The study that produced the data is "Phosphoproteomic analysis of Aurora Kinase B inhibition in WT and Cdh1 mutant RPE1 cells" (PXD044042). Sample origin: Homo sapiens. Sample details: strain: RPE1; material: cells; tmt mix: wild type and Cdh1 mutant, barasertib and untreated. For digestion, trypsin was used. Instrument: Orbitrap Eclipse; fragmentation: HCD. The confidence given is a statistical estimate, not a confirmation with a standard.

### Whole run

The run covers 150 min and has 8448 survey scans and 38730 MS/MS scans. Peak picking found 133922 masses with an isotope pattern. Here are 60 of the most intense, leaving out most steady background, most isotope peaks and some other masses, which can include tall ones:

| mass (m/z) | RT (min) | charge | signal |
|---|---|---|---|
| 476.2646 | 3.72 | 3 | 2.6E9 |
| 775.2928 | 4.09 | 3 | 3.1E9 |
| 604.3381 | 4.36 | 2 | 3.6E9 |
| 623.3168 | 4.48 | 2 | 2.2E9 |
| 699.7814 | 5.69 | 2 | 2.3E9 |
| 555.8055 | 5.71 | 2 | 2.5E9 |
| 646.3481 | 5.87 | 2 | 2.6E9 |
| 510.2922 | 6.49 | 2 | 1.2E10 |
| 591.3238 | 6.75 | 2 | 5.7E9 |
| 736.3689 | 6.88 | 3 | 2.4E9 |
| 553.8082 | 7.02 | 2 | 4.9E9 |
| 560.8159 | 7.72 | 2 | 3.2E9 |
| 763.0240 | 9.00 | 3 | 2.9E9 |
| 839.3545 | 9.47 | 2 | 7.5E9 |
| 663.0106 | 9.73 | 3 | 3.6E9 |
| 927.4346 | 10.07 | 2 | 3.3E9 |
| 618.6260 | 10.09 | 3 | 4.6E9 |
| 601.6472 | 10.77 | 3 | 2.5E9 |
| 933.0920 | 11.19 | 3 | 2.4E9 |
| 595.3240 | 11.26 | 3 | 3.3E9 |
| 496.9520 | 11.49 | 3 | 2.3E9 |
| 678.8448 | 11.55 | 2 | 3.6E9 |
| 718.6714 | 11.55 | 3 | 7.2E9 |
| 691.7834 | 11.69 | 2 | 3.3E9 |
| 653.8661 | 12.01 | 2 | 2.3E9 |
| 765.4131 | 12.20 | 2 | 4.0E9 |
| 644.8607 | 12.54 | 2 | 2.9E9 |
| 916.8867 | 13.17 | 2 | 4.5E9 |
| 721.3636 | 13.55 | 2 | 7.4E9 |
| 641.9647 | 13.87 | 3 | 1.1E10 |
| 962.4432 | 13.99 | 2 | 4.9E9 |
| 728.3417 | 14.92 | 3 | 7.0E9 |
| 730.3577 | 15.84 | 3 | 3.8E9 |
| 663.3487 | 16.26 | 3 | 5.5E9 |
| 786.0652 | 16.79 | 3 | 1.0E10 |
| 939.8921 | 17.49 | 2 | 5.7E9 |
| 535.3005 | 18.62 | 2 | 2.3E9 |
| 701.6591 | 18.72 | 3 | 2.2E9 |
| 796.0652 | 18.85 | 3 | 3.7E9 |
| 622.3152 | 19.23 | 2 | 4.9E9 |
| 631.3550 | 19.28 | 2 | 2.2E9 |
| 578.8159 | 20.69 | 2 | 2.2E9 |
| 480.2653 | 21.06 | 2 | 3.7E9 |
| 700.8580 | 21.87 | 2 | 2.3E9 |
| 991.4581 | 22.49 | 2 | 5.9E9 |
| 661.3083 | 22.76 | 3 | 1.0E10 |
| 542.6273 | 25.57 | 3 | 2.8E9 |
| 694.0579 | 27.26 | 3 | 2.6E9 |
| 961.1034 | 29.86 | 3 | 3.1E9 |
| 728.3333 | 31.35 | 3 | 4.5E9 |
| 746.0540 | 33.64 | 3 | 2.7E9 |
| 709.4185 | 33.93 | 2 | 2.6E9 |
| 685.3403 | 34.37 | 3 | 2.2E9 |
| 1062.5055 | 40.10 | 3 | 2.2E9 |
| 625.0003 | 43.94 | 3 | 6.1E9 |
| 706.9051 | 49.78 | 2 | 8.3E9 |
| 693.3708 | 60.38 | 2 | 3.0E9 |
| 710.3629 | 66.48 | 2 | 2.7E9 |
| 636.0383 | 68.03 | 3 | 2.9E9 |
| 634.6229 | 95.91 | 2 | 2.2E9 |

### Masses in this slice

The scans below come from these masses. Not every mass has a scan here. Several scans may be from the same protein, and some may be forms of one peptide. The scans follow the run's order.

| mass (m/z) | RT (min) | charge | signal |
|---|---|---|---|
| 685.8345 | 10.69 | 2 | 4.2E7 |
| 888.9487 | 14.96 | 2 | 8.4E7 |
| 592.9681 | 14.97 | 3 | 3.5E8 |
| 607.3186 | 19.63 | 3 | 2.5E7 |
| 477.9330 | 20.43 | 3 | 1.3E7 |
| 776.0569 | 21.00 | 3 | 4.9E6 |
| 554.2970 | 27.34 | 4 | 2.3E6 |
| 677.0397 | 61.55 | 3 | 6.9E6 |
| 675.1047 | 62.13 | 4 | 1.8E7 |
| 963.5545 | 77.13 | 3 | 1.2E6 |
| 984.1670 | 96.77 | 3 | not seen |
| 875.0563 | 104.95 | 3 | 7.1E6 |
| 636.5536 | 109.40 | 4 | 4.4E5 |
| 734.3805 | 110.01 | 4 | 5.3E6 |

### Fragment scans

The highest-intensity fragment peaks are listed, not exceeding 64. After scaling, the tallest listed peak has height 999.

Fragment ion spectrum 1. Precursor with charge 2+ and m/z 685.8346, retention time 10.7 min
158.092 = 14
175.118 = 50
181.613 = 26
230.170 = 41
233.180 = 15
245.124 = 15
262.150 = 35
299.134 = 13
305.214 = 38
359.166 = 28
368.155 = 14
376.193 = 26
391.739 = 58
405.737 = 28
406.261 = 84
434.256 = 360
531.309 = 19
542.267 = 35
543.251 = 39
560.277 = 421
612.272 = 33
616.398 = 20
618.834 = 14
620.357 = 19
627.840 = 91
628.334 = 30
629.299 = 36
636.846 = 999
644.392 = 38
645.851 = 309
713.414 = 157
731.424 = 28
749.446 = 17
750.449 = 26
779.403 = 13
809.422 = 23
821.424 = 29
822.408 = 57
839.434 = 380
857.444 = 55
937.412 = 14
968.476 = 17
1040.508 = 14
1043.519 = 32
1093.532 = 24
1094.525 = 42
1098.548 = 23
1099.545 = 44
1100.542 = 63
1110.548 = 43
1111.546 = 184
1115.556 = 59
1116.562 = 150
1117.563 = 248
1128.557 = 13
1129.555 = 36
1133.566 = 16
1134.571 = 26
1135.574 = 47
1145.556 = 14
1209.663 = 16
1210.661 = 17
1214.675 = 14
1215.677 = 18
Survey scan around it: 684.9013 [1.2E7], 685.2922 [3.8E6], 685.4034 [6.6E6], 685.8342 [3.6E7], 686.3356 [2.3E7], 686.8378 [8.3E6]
Ion assignments:
175.118 → y1
262.150 → y2
376.193 → y3
560.277 → y5
937.412 → y8
434.256 → b1
531.309 → b2
644.392 → b3
158.092 → y1-NH3
245.124 → y2-NH3
359.166 → y3-NH3
542.267 → y5-H2O
543.251 → y5-NH3
629.299 → y6-H3PO4
839.434 → y8-H3PO4
713.414 → b4-H3PO4
406.261 → a1
616.398 → a3
636.846 → precursor-H3PO4 2+
299.134 → internal PSN
305.214 → intact tag
Best candidate: (+304.21)-EPLS(+79.97)PSNSR
Confidence: 99%

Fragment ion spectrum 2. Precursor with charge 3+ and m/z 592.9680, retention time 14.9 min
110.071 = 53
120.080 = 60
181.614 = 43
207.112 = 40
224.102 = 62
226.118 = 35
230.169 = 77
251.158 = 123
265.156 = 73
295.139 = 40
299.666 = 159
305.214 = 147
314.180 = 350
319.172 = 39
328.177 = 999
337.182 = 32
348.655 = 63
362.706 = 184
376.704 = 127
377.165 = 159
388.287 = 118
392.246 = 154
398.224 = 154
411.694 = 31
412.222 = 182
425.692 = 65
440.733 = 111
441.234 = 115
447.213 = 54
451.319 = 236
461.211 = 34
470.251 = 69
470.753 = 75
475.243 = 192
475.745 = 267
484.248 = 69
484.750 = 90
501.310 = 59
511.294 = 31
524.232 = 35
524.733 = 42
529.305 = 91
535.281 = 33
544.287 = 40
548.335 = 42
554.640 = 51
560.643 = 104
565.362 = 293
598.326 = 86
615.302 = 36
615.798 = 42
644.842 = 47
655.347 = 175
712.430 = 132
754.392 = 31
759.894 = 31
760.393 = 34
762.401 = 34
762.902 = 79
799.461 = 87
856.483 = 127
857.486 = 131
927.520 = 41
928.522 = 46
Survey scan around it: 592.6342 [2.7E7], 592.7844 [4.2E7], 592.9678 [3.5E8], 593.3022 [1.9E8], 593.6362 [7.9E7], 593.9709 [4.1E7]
Ion assignments:
451.319 → y1
565.362 → y2
712.430 → y3
799.461 → y4
856.483 → y5
927.520 → y6
392.246 → b1
529.305 → b2
265.156 → b2 2+
348.655 → b3 2+
377.165 → b4 2+
425.692 → b5 2+
461.211 → b6 2+
548.335 → y2-NH3
615.798 → y9-H2O 2+
511.294 → b2-H2O
598.326 → b3-H3PO4
299.666 → b3-H3PO4 2+
655.347 → b4-H3PO4
328.177 → b4-H3PO4 2+
376.704 → b5-H3PO4 2+
412.222 → b6-H3PO4 2+
440.733 → b7-H3PO4 2+
484.248 → b8-H3PO4 2+
524.232 → b8-H2O 2+
501.310 → a2
226.118 → internal GPA
110.071 → H immonium
120.080 → F immonium
305.214 → intact tag
441.234 → b7-H3PO4 2+ isotope
524.733 → b8-H2O 2+ isotope
857.486 → y5 isotope
928.522 → y6 isotope
Best candidate: (+304.21)-SHS(+79.97)GPAGSFNK(+304.21)
Confidence: 99%

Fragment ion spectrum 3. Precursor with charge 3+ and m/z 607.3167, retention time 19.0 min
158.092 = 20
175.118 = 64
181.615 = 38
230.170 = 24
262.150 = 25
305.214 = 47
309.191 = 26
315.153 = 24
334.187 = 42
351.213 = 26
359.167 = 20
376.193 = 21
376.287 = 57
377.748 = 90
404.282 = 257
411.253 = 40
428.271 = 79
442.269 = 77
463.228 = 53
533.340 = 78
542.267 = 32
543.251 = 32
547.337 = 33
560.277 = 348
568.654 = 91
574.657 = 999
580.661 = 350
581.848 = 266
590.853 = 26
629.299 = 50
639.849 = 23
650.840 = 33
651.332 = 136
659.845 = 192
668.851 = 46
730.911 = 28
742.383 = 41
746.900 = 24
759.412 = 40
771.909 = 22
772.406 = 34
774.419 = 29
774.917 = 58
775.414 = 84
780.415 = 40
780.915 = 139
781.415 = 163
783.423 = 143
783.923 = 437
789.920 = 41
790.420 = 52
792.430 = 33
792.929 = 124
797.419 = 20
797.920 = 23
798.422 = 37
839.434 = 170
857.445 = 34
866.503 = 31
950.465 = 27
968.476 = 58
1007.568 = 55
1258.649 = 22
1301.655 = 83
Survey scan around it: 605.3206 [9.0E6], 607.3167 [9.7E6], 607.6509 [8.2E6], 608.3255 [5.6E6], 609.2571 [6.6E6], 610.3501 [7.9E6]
Against scan 1, the neutral mass is about 449.27 Da heavier. The peaks in common include that scan's y1, y2, y3 and y5.
Ion assignments:
175.118 → y1
262.150 → y2
376.193 → y3
463.228 → y4
560.277 → y5
404.282 → b1
377.748 → b4 2+
442.269 → b5 2+
547.337 → b7 2+
158.092 → y1-NH3
359.167 → y3-NH3
542.267 → y5-H2O
543.251 → y5-NH3
629.299 → y6-H3PO4
315.153 → y6-H3PO4 2+
742.383 → y7-H3PO4
839.434 → y8-H3PO4
968.476 → y9-H3PO4
659.845 → y12-H3PO4 2+
866.503 → b5-NH3
581.848 → b8-H3PO4 2+
730.911 → b11-H3PO4 2+
376.287 → a1
574.657 → precursor-H3PO4 3+
351.213 → internal PPR
305.214 → intact tag
Best candidate: (+304.21)-VPPREPLS(+79.97)PSNSR
Confidence: 99%

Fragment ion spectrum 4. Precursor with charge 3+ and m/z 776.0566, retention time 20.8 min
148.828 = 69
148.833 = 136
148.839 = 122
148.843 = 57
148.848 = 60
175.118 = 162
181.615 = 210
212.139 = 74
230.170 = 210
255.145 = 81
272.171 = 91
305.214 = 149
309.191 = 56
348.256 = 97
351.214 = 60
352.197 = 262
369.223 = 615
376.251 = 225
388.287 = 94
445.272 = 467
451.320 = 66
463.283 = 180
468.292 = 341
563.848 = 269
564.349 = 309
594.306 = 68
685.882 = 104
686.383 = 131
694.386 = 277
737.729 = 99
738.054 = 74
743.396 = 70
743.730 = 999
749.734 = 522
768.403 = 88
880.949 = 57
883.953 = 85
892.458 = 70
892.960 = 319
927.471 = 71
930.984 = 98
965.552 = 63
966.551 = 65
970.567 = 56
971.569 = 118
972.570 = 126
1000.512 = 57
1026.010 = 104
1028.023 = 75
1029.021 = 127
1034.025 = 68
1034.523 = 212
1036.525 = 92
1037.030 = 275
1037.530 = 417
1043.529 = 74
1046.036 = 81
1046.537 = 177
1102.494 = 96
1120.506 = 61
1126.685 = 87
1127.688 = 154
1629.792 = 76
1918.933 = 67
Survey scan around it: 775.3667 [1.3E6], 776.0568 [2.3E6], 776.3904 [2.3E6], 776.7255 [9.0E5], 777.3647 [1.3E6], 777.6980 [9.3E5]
Ion assignments:
175.118 → y1
272.171 → y2
369.223 → y3
468.292 → y4
694.386 → y6
1126.685 → y7
563.848 → y7 2+
685.882 → y9 2+
743.396 → y10 2+
892.458 → y13 2+
376.251 → b1
255.145 → y2-NH3
351.214 → y3-H2O
352.197 → y3-NH3
883.953 → y13-NH3 2+
445.272 → b2-H3PO4
1102.494 → b8-H3PO4
880.949 → b11-H3PO4 2+
348.256 → a1
305.214 → intact tag
564.349 → y7 2+ isotope
686.383 → y9 2+ isotope
Best candidate: (+304.21)-AS(+79.97)PNSDEDK(+304.21)PEVPPR
Confidence: 65%
Not ruled out: (+304.21)-ASPNS(+79.97)DEDK(+304.21)PEVPPR - 35%

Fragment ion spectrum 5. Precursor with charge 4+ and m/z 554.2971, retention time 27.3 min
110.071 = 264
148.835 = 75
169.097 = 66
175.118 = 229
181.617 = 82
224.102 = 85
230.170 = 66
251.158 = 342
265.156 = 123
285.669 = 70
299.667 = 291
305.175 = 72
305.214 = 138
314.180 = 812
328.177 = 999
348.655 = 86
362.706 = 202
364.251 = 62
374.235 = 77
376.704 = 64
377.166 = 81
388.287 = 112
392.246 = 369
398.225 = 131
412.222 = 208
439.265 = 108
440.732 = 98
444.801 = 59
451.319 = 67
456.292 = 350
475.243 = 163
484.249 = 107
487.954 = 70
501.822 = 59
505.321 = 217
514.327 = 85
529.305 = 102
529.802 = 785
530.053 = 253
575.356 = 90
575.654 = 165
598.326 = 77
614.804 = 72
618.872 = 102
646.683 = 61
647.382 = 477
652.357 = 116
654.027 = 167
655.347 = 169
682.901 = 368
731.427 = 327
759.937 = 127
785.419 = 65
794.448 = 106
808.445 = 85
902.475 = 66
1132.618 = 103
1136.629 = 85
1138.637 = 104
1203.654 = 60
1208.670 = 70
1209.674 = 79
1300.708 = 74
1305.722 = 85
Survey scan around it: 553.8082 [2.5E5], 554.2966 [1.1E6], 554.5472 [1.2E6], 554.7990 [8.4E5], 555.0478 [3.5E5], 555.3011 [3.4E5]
Relative to scan 2, this peptide measures about 437.28 Da heavier. The peaks in common include scan 2's b1, b2, b2 2+, b3 2+ and b4 2+.
Ion assignments:
175.118 → y1
456.292 → y4
444.801 → y5 2+
501.822 → y6 2+
575.356 → y7 2+
618.872 → y8 2+
647.382 → y9 2+
682.901 → y10 2+
731.427 → y11 2+
487.954 → y11 3+
759.937 → y12 2+
392.246 → b1
529.305 → b2
265.156 → b2 2+
348.655 → b3 2+
377.166 → b4 2+
439.265 → y4-NH3
794.448 → y13-H3PO4 2+
598.326 → b3-H3PO4
299.667 → b3-H3PO4 2+
655.347 → b4-H3PO4
328.177 → b4-H3PO4 2+
376.704 → b5-H3PO4 2+
412.222 → b6-H3PO4 2+
440.732 → b7-H3PO4 2+
484.249 → b8-H3PO4 2+
614.804 → b10-H3PO4 2+
364.251 → a1
529.802 → precursor-H3PO4 4+
169.097 → internal PA
110.071 → H immonium
305.214 → intact tag
530.053 → precursor-H3PO4 4+ isotope
Best candidate: (+304.21)-SHS(+79.97)GPAGSFNK(+304.21)PAIR
Confidence: 99%

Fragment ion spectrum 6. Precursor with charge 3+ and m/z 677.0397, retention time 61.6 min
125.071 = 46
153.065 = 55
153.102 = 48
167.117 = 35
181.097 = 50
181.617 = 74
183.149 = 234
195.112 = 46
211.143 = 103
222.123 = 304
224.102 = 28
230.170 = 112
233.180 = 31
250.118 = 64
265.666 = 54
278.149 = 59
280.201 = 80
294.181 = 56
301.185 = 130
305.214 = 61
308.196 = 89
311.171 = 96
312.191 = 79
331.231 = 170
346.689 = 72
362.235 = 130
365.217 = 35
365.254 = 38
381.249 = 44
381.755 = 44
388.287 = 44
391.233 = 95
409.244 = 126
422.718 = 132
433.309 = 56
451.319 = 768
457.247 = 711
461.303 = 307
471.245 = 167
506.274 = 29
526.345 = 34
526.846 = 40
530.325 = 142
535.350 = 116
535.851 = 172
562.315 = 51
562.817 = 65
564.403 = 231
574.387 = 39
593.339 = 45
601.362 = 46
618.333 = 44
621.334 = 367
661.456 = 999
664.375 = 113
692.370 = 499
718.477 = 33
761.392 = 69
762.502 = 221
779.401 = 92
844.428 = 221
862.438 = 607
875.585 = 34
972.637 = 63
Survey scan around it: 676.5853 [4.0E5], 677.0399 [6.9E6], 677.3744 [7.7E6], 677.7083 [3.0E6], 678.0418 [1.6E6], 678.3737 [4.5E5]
Ion assignments:
451.319 → y1
564.403 → y2
661.456 → y3
331.231 → y3 2+
762.502 → y4
381.755 → y4 2+
875.585 → y5
972.637 → y6
535.350 → y7 2+
362.235 → b1
461.303 → b2
621.334 → b3
692.370 → b4
779.401 → b5
526.345 → y7-H2O 2+
761.392 → b5-H2O
862.438 → b6-H3PO4
433.309 → a2
593.339 → a3
664.375 → a4
167.117 → internal PP-CO
183.149 → internal PL-CO
195.112 → internal PP
211.143 → internal PL
294.181 → internal PLT-H2O
308.196 → internal PPL
312.191 → internal PLT
409.244 → internal PPLT
305.214 → intact tag
526.846 → y7-H2O 2+ isotope
Best candidate: (+304.21)-GVC(+57.02)AST(+79.97)PPLTPIK(+304.21)
Confidence: 98%

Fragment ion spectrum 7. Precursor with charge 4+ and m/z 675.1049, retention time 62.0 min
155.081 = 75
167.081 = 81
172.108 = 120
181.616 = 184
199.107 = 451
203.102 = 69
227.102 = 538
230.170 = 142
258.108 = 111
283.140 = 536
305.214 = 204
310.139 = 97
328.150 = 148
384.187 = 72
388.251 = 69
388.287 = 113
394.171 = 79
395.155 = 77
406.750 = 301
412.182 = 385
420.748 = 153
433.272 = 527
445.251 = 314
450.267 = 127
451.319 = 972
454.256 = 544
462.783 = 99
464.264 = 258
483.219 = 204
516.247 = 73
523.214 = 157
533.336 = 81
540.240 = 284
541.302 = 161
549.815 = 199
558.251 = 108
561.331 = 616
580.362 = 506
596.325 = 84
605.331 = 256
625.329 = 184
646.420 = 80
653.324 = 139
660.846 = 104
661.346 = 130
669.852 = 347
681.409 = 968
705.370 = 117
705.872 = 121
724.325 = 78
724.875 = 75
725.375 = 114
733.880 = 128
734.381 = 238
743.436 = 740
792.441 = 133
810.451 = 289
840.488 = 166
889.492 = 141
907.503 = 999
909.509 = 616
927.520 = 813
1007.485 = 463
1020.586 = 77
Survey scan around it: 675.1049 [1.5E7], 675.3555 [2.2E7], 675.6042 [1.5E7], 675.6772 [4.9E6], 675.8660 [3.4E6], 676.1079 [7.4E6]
Ion assignments:
451.319 → y1
580.362 → y2
681.409 → y3
810.451 → y4
907.503 → y5
454.256 → y5 2+
1020.586 → y6
433.272 → b1
561.331 → b2
792.441 → y4-H2O
889.492 → y5-H2O
445.251 → y5-H2O 2+
743.436 → b4-H3PO4
840.488 → b5-H3PO4
927.520 → b6-H3PO4
1007.485 → b6-H2O
533.336 → a2
646.420 → a3
155.081 → internal PG
199.107 → internal PE-CO
227.102 → internal PE
258.108 → internal QE
283.140 → internal PGQ
310.139 → internal PET-H2O
328.150 → internal PET
412.182 → internal PGQE
483.219 → internal PGQEA
540.240 → internal PGQEAG
305.214 → intact tag
Best candidate: (+304.21)-QQLS(+79.97)PSPGQEAGILPETEK(+304.21)
Confidence: 99%

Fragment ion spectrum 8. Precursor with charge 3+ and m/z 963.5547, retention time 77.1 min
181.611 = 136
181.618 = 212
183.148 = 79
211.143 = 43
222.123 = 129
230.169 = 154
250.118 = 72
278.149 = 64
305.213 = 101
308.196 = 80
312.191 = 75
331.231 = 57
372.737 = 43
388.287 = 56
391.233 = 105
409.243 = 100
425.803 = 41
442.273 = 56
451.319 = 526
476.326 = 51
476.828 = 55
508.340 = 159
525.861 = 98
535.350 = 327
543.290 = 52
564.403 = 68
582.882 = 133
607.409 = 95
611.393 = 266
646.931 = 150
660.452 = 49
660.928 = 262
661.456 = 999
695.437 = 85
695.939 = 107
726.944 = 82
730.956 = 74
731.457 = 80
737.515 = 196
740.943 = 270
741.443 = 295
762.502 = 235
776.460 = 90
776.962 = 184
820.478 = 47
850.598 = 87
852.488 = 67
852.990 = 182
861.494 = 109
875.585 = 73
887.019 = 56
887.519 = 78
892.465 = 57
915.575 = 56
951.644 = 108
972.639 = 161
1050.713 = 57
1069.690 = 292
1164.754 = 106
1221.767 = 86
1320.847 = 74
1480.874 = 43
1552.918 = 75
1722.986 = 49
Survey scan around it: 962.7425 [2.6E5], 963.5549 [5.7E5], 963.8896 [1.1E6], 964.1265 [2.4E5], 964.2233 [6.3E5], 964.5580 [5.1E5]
Compared with scan 6, this peptide measures about 859.54 Da heavier. Shared peaks include scan 6's y1, y2, y3, y3 2+, y4, y5, y6 and y7 2+. Moved by the same mass: that scan's b2 to 1320.847 (b7 here), b3 to 1480.874 (b8 here).
Ion assignments:
451.319 → y1
564.403 → y2
661.456 → y3
331.231 → y3 2+
762.502 → y4
875.585 → y5
972.639 → y6
1069.690 → y7
535.350 → y7 2+
737.515 → b1
850.598 → b2
425.803 → b2 2+
951.644 → b3
476.326 → b3 2+
1050.713 → b4
525.861 → b4 2+
1164.754 → b5
582.882 → b5 2+
611.393 → b6 2+
1320.847 → b7
660.928 → b7 2+
1480.874 → b8
740.943 → b8 2+
776.460 → b9 2+
861.494 → b11-H3PO4 2+
183.148 → internal PL-CO
211.143 → internal PL
308.196 → internal PPL
312.191 → internal PLT
409.243 → internal PPLT
305.213 → intact tag
476.828 → b3 2+ isotope
741.443 → b8 2+ isotope
Best candidate: (+304.21)-K(+304.21)LTVNGVC(+57.02)AST(+79.97)PPLTPIK(+304.21)
Confidence: 75%
Not ruled out: (+304.21)-K(+304.21)LTVNGVC(+57.02)AS(+79.97)TPPLTPIK(+304.21) - 25%

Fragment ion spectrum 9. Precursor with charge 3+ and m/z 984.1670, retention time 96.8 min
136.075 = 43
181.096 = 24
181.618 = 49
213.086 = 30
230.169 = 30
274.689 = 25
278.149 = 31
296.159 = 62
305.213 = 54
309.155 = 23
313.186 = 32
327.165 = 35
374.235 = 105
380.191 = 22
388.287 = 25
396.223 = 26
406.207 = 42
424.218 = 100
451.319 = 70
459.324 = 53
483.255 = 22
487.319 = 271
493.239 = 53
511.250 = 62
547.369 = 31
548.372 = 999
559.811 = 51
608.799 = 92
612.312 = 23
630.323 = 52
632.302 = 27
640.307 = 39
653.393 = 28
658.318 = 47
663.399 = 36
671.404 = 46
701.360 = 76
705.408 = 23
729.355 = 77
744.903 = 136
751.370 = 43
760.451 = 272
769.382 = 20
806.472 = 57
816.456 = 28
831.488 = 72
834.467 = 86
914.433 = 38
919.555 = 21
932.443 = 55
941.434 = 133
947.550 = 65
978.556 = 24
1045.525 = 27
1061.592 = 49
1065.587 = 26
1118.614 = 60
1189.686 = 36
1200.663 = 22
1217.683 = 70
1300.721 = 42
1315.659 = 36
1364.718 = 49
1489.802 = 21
Ion assignments:
451.319 → y1
548.372 → y2
274.689 → y2 2+
663.399 → y3
760.451 → y4
831.488 → y5
978.556 → y6
1065.587 → y7
744.903 → y11 2+
769.382 → b4
932.443 → b5
1045.525 → b6
1315.659 → b9
487.319 → b2-H3PO4
671.404 → b4-H3PO4
751.370 → b4-H2O
834.467 → b5-H3PO4
914.433 → b5-H2O
947.550 → b6-H3PO4
1061.592 → b7-H3PO4
1118.614 → b8-H3PO4
1217.683 → b9-H3PO4
1364.718 → b10-H3PO4
213.086 → internal PD
278.149 → internal PPT-H2O
296.159 → internal PPT
309.155 → internal PTQ-H2O
327.165 → internal PTQ
424.218 → internal PPTQ
511.250 → internal PPTQS
632.302 → internal PSYLNG
658.318 → internal PPTQSF
136.075 → Y immonium
305.213 → intact tag
Best candidate: (+304.21)-S(+79.97)LPSYLNGVM(+15.99)PPTQSFAPDPK(+304.21)
Confidence: 99%

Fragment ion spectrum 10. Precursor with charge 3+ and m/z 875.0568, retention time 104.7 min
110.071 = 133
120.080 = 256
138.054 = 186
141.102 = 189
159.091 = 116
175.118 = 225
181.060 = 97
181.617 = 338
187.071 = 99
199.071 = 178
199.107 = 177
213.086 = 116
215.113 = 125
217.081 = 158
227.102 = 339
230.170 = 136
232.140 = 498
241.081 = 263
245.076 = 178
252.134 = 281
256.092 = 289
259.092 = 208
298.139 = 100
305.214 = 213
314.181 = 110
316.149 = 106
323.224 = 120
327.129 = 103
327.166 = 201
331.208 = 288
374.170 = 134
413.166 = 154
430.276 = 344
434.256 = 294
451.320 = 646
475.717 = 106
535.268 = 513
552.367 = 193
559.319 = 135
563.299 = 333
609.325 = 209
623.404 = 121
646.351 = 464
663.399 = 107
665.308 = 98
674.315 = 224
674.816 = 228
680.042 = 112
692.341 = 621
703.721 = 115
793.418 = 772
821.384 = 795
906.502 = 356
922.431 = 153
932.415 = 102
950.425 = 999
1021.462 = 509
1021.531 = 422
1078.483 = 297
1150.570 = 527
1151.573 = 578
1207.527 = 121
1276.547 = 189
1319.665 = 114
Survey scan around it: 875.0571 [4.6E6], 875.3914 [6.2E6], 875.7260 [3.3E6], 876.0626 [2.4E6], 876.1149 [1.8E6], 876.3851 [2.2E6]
Ion assignments:
175.118 → y1
232.140 → y2
331.208 → y3
430.276 → y4
559.319 → y5
646.351 → y6
793.418 → y7
906.502 → y8
1021.531 → y9
1150.570 → y10
434.256 → b1
563.299 → b2
692.341 → b3
821.384 → b4
950.425 → b5
1021.462 → b6
1078.483 → b7
1207.527 → b8
215.113 → y2-NH3
314.181 → y3-NH3
932.415 → b5-H2O
1276.547 → b9-H3PO4
922.431 → a5
187.071 → internal GE
199.071 → internal SE-H2O
217.081 → internal SE
241.081 → internal EE-H2O
245.076 → internal ED
259.092 → internal EE
298.139 → internal SEV-H2O
316.149 → internal SEV
120.080 → F immonium
305.214 → intact tag
1151.573 → y10 isotope
Best candidate: (+304.21)-EEEEEAGES(+79.97)VEDIFSEVVGR
Confidence: 99%

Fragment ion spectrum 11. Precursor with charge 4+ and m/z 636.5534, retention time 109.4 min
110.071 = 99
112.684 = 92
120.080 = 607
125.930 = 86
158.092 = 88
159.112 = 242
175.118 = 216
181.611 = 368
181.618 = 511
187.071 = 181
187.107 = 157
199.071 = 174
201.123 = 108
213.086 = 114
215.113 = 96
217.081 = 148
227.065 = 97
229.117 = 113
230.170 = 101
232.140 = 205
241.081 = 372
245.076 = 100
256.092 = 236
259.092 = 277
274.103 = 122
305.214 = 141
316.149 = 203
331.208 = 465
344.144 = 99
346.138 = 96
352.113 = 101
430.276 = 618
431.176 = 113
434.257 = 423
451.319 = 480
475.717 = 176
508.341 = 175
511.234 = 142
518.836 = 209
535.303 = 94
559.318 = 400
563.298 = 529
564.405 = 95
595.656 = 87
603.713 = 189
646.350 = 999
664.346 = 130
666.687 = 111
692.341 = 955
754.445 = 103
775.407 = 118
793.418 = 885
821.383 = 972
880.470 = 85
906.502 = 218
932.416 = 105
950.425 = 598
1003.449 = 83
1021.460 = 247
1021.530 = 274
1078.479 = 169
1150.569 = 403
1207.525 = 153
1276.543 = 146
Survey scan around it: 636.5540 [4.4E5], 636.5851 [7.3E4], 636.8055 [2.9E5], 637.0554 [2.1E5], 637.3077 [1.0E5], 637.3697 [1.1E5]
Compared with scan 10, the neutral mass is about 79.96 Da lighter. The peaks in common include scan 10's y3, y4, y5, y6, y7, y8, y9 and y10.
Ion assignments:
175.118 → y1
232.140 → y2
331.208 → y3
430.276 → y4
559.318 → y5
646.350 → y6
793.418 → y7
906.502 → y8
1021.530 → y9
1150.569 → y10
434.257 → b1
563.298 → b2
692.341 → b3
821.383 → b4
950.425 → b5
1021.460 → b6
1078.479 → b7
1207.525 → b8
158.092 → y1-NH3
215.113 → y2-NH3
775.407 → y7-H2O
932.416 → b5-H2O
1003.449 → b6-H2O
1276.543 → b9-H2O
535.303 → a2
664.346 → a3
159.112 → internal SV-CO
187.071 → internal GE
187.107 → internal SV
199.071 → internal ES-H2O
201.123 → internal VE-CO
217.081 → internal ES
227.065 → internal ED-H2O
229.117 → internal VE
241.081 → internal EE-H2O
245.076 → internal ED
256.092 → internal GES-H2O
259.092 → internal EE
274.103 → internal GES
316.149 → internal ESV
344.144 → internal VED
431.176 → internal SVED
120.080 → F immonium
305.214 → intact tag
Best candidate: (+304.21)-EEEEEAGESVEDIFSEVVGR
Confidence: 99%

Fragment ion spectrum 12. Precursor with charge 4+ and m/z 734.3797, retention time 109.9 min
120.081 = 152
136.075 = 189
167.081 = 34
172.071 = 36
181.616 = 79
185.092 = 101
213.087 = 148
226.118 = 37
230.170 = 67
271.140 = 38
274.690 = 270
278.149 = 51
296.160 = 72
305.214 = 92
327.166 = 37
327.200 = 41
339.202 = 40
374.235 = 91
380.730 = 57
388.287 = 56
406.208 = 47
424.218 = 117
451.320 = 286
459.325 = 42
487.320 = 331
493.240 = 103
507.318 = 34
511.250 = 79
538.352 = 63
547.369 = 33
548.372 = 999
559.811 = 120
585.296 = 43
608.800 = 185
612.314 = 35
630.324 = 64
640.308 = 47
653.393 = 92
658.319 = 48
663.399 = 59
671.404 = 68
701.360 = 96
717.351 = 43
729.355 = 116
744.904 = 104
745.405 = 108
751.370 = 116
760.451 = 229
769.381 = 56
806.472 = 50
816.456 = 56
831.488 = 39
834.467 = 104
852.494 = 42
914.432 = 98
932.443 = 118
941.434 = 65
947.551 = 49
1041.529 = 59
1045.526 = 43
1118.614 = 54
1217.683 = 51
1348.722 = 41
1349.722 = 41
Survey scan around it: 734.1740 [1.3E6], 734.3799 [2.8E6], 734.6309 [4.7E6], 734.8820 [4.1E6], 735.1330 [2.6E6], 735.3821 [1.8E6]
Relative to scan 9, the neutral mass is about 15.99 Da lighter. Recurring here: that scan's b6, y1, y2, y2 2+, y3, y4, y5 and y11 2+.
Ion assignments:
451.320 → y1
548.372 → y2
274.690 → y2 2+
663.399 → y3
760.451 → y4
380.730 → y4 2+
831.488 → y5
744.904 → y11 2+
585.296 → b2
769.381 → b4
932.443 → b5
1045.526 → b6
487.320 → b2-H3PO4
671.404 → b4-H3PO4
751.370 → b4-H2O
834.467 → b5-H3PO4
914.432 → b5-H2O
947.551 → b6-H3PO4
1118.614 → b8-H3PO4
1217.683 → b9-H3PO4
1348.722 → b10-H3PO4
167.081 → internal PS-H2O
172.071 → internal NG
185.092 → internal PS
213.087 → internal PD
271.140 → internal NGV
278.149 → internal PPT-H2O
296.160 → internal PPT
327.166 → internal PTQ
424.218 → internal PPTQ
511.250 → internal PPTQS
658.319 → internal PPTQSF
120.081 → F immonium
136.075 → Y immonium
305.214 → intact tag
745.405 → y11 2+ isotope
1349.722 → b10-H3PO4 isotope
Best candidate: (+304.21)-S(+79.97)LPSYLNGVMPPTQSFAPDPK(+304.21)
Confidence: 99%

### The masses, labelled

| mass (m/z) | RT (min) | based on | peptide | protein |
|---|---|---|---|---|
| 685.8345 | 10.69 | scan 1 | (+304.21)-EPLS(+79.97)PSNSR | ERRFI1 |
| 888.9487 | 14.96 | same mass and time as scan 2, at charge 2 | (+304.21)-SHS(+79.97)GPAGSFNK(+304.21) | ERRFI1 |
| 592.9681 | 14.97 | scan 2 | (+304.21)-SHS(+79.97)GPAGSFNK(+304.21) | ERRFI1 |
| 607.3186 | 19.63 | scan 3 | (+304.21)-VPPREPLS(+79.97)PSNSR | ERRFI1 |
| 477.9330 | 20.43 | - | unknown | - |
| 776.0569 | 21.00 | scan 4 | (+304.21)-AS(+79.97)PNSDEDK(+304.21)PEVPPR (site uncertain) | ERRFI1 |
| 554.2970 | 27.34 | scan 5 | (+304.21)-SHS(+79.97)GPAGSFNK(+304.21)PAIR | ERRFI1 |
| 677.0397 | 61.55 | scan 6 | (+304.21)-GVC(+57.02)AST(+79.97)PPLTPIK(+304.21) | ERRFI1 |
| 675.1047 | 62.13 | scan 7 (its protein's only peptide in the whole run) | (+304.21)-QQLS(+79.97)PSPGQEAGILPETEK(+304.21) | CPEB4 (rests on one peptide) |
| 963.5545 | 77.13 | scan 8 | (+304.21)-K(+304.21)LTVNGVC(+57.02)AST(+79.97)PPLTPIK(+304.21) (site uncertain) | ERRFI1 |
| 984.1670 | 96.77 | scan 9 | (+304.21)-S(+79.97)LPSYLNGVM(+15.99)PPTQSFAPDPK(+304.21) | ERRFI1 |
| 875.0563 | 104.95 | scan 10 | (+304.21)-EEEEEAGES(+79.97)VEDIFSEVVGR | DDX54 |
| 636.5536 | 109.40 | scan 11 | (+304.21)-EEEEEAGESVEDIFSEVVGR | DDX54 |
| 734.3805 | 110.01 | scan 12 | (+304.21)-S(+79.97)LPSYLNGVMPPTQSFAPDPK(+304.21) | ERRFI1 |

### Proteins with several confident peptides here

- Scans 1, 2, 3, 4, 5, 6, 8, 9 and 12: 8 peptides of ERBB receptor feedback inhibitor 1 (ERRFI1, Q9UJM3). These scans cover residues 117-134, 249-263, 272-286, 319-331 and 337-357 of its 462 residues.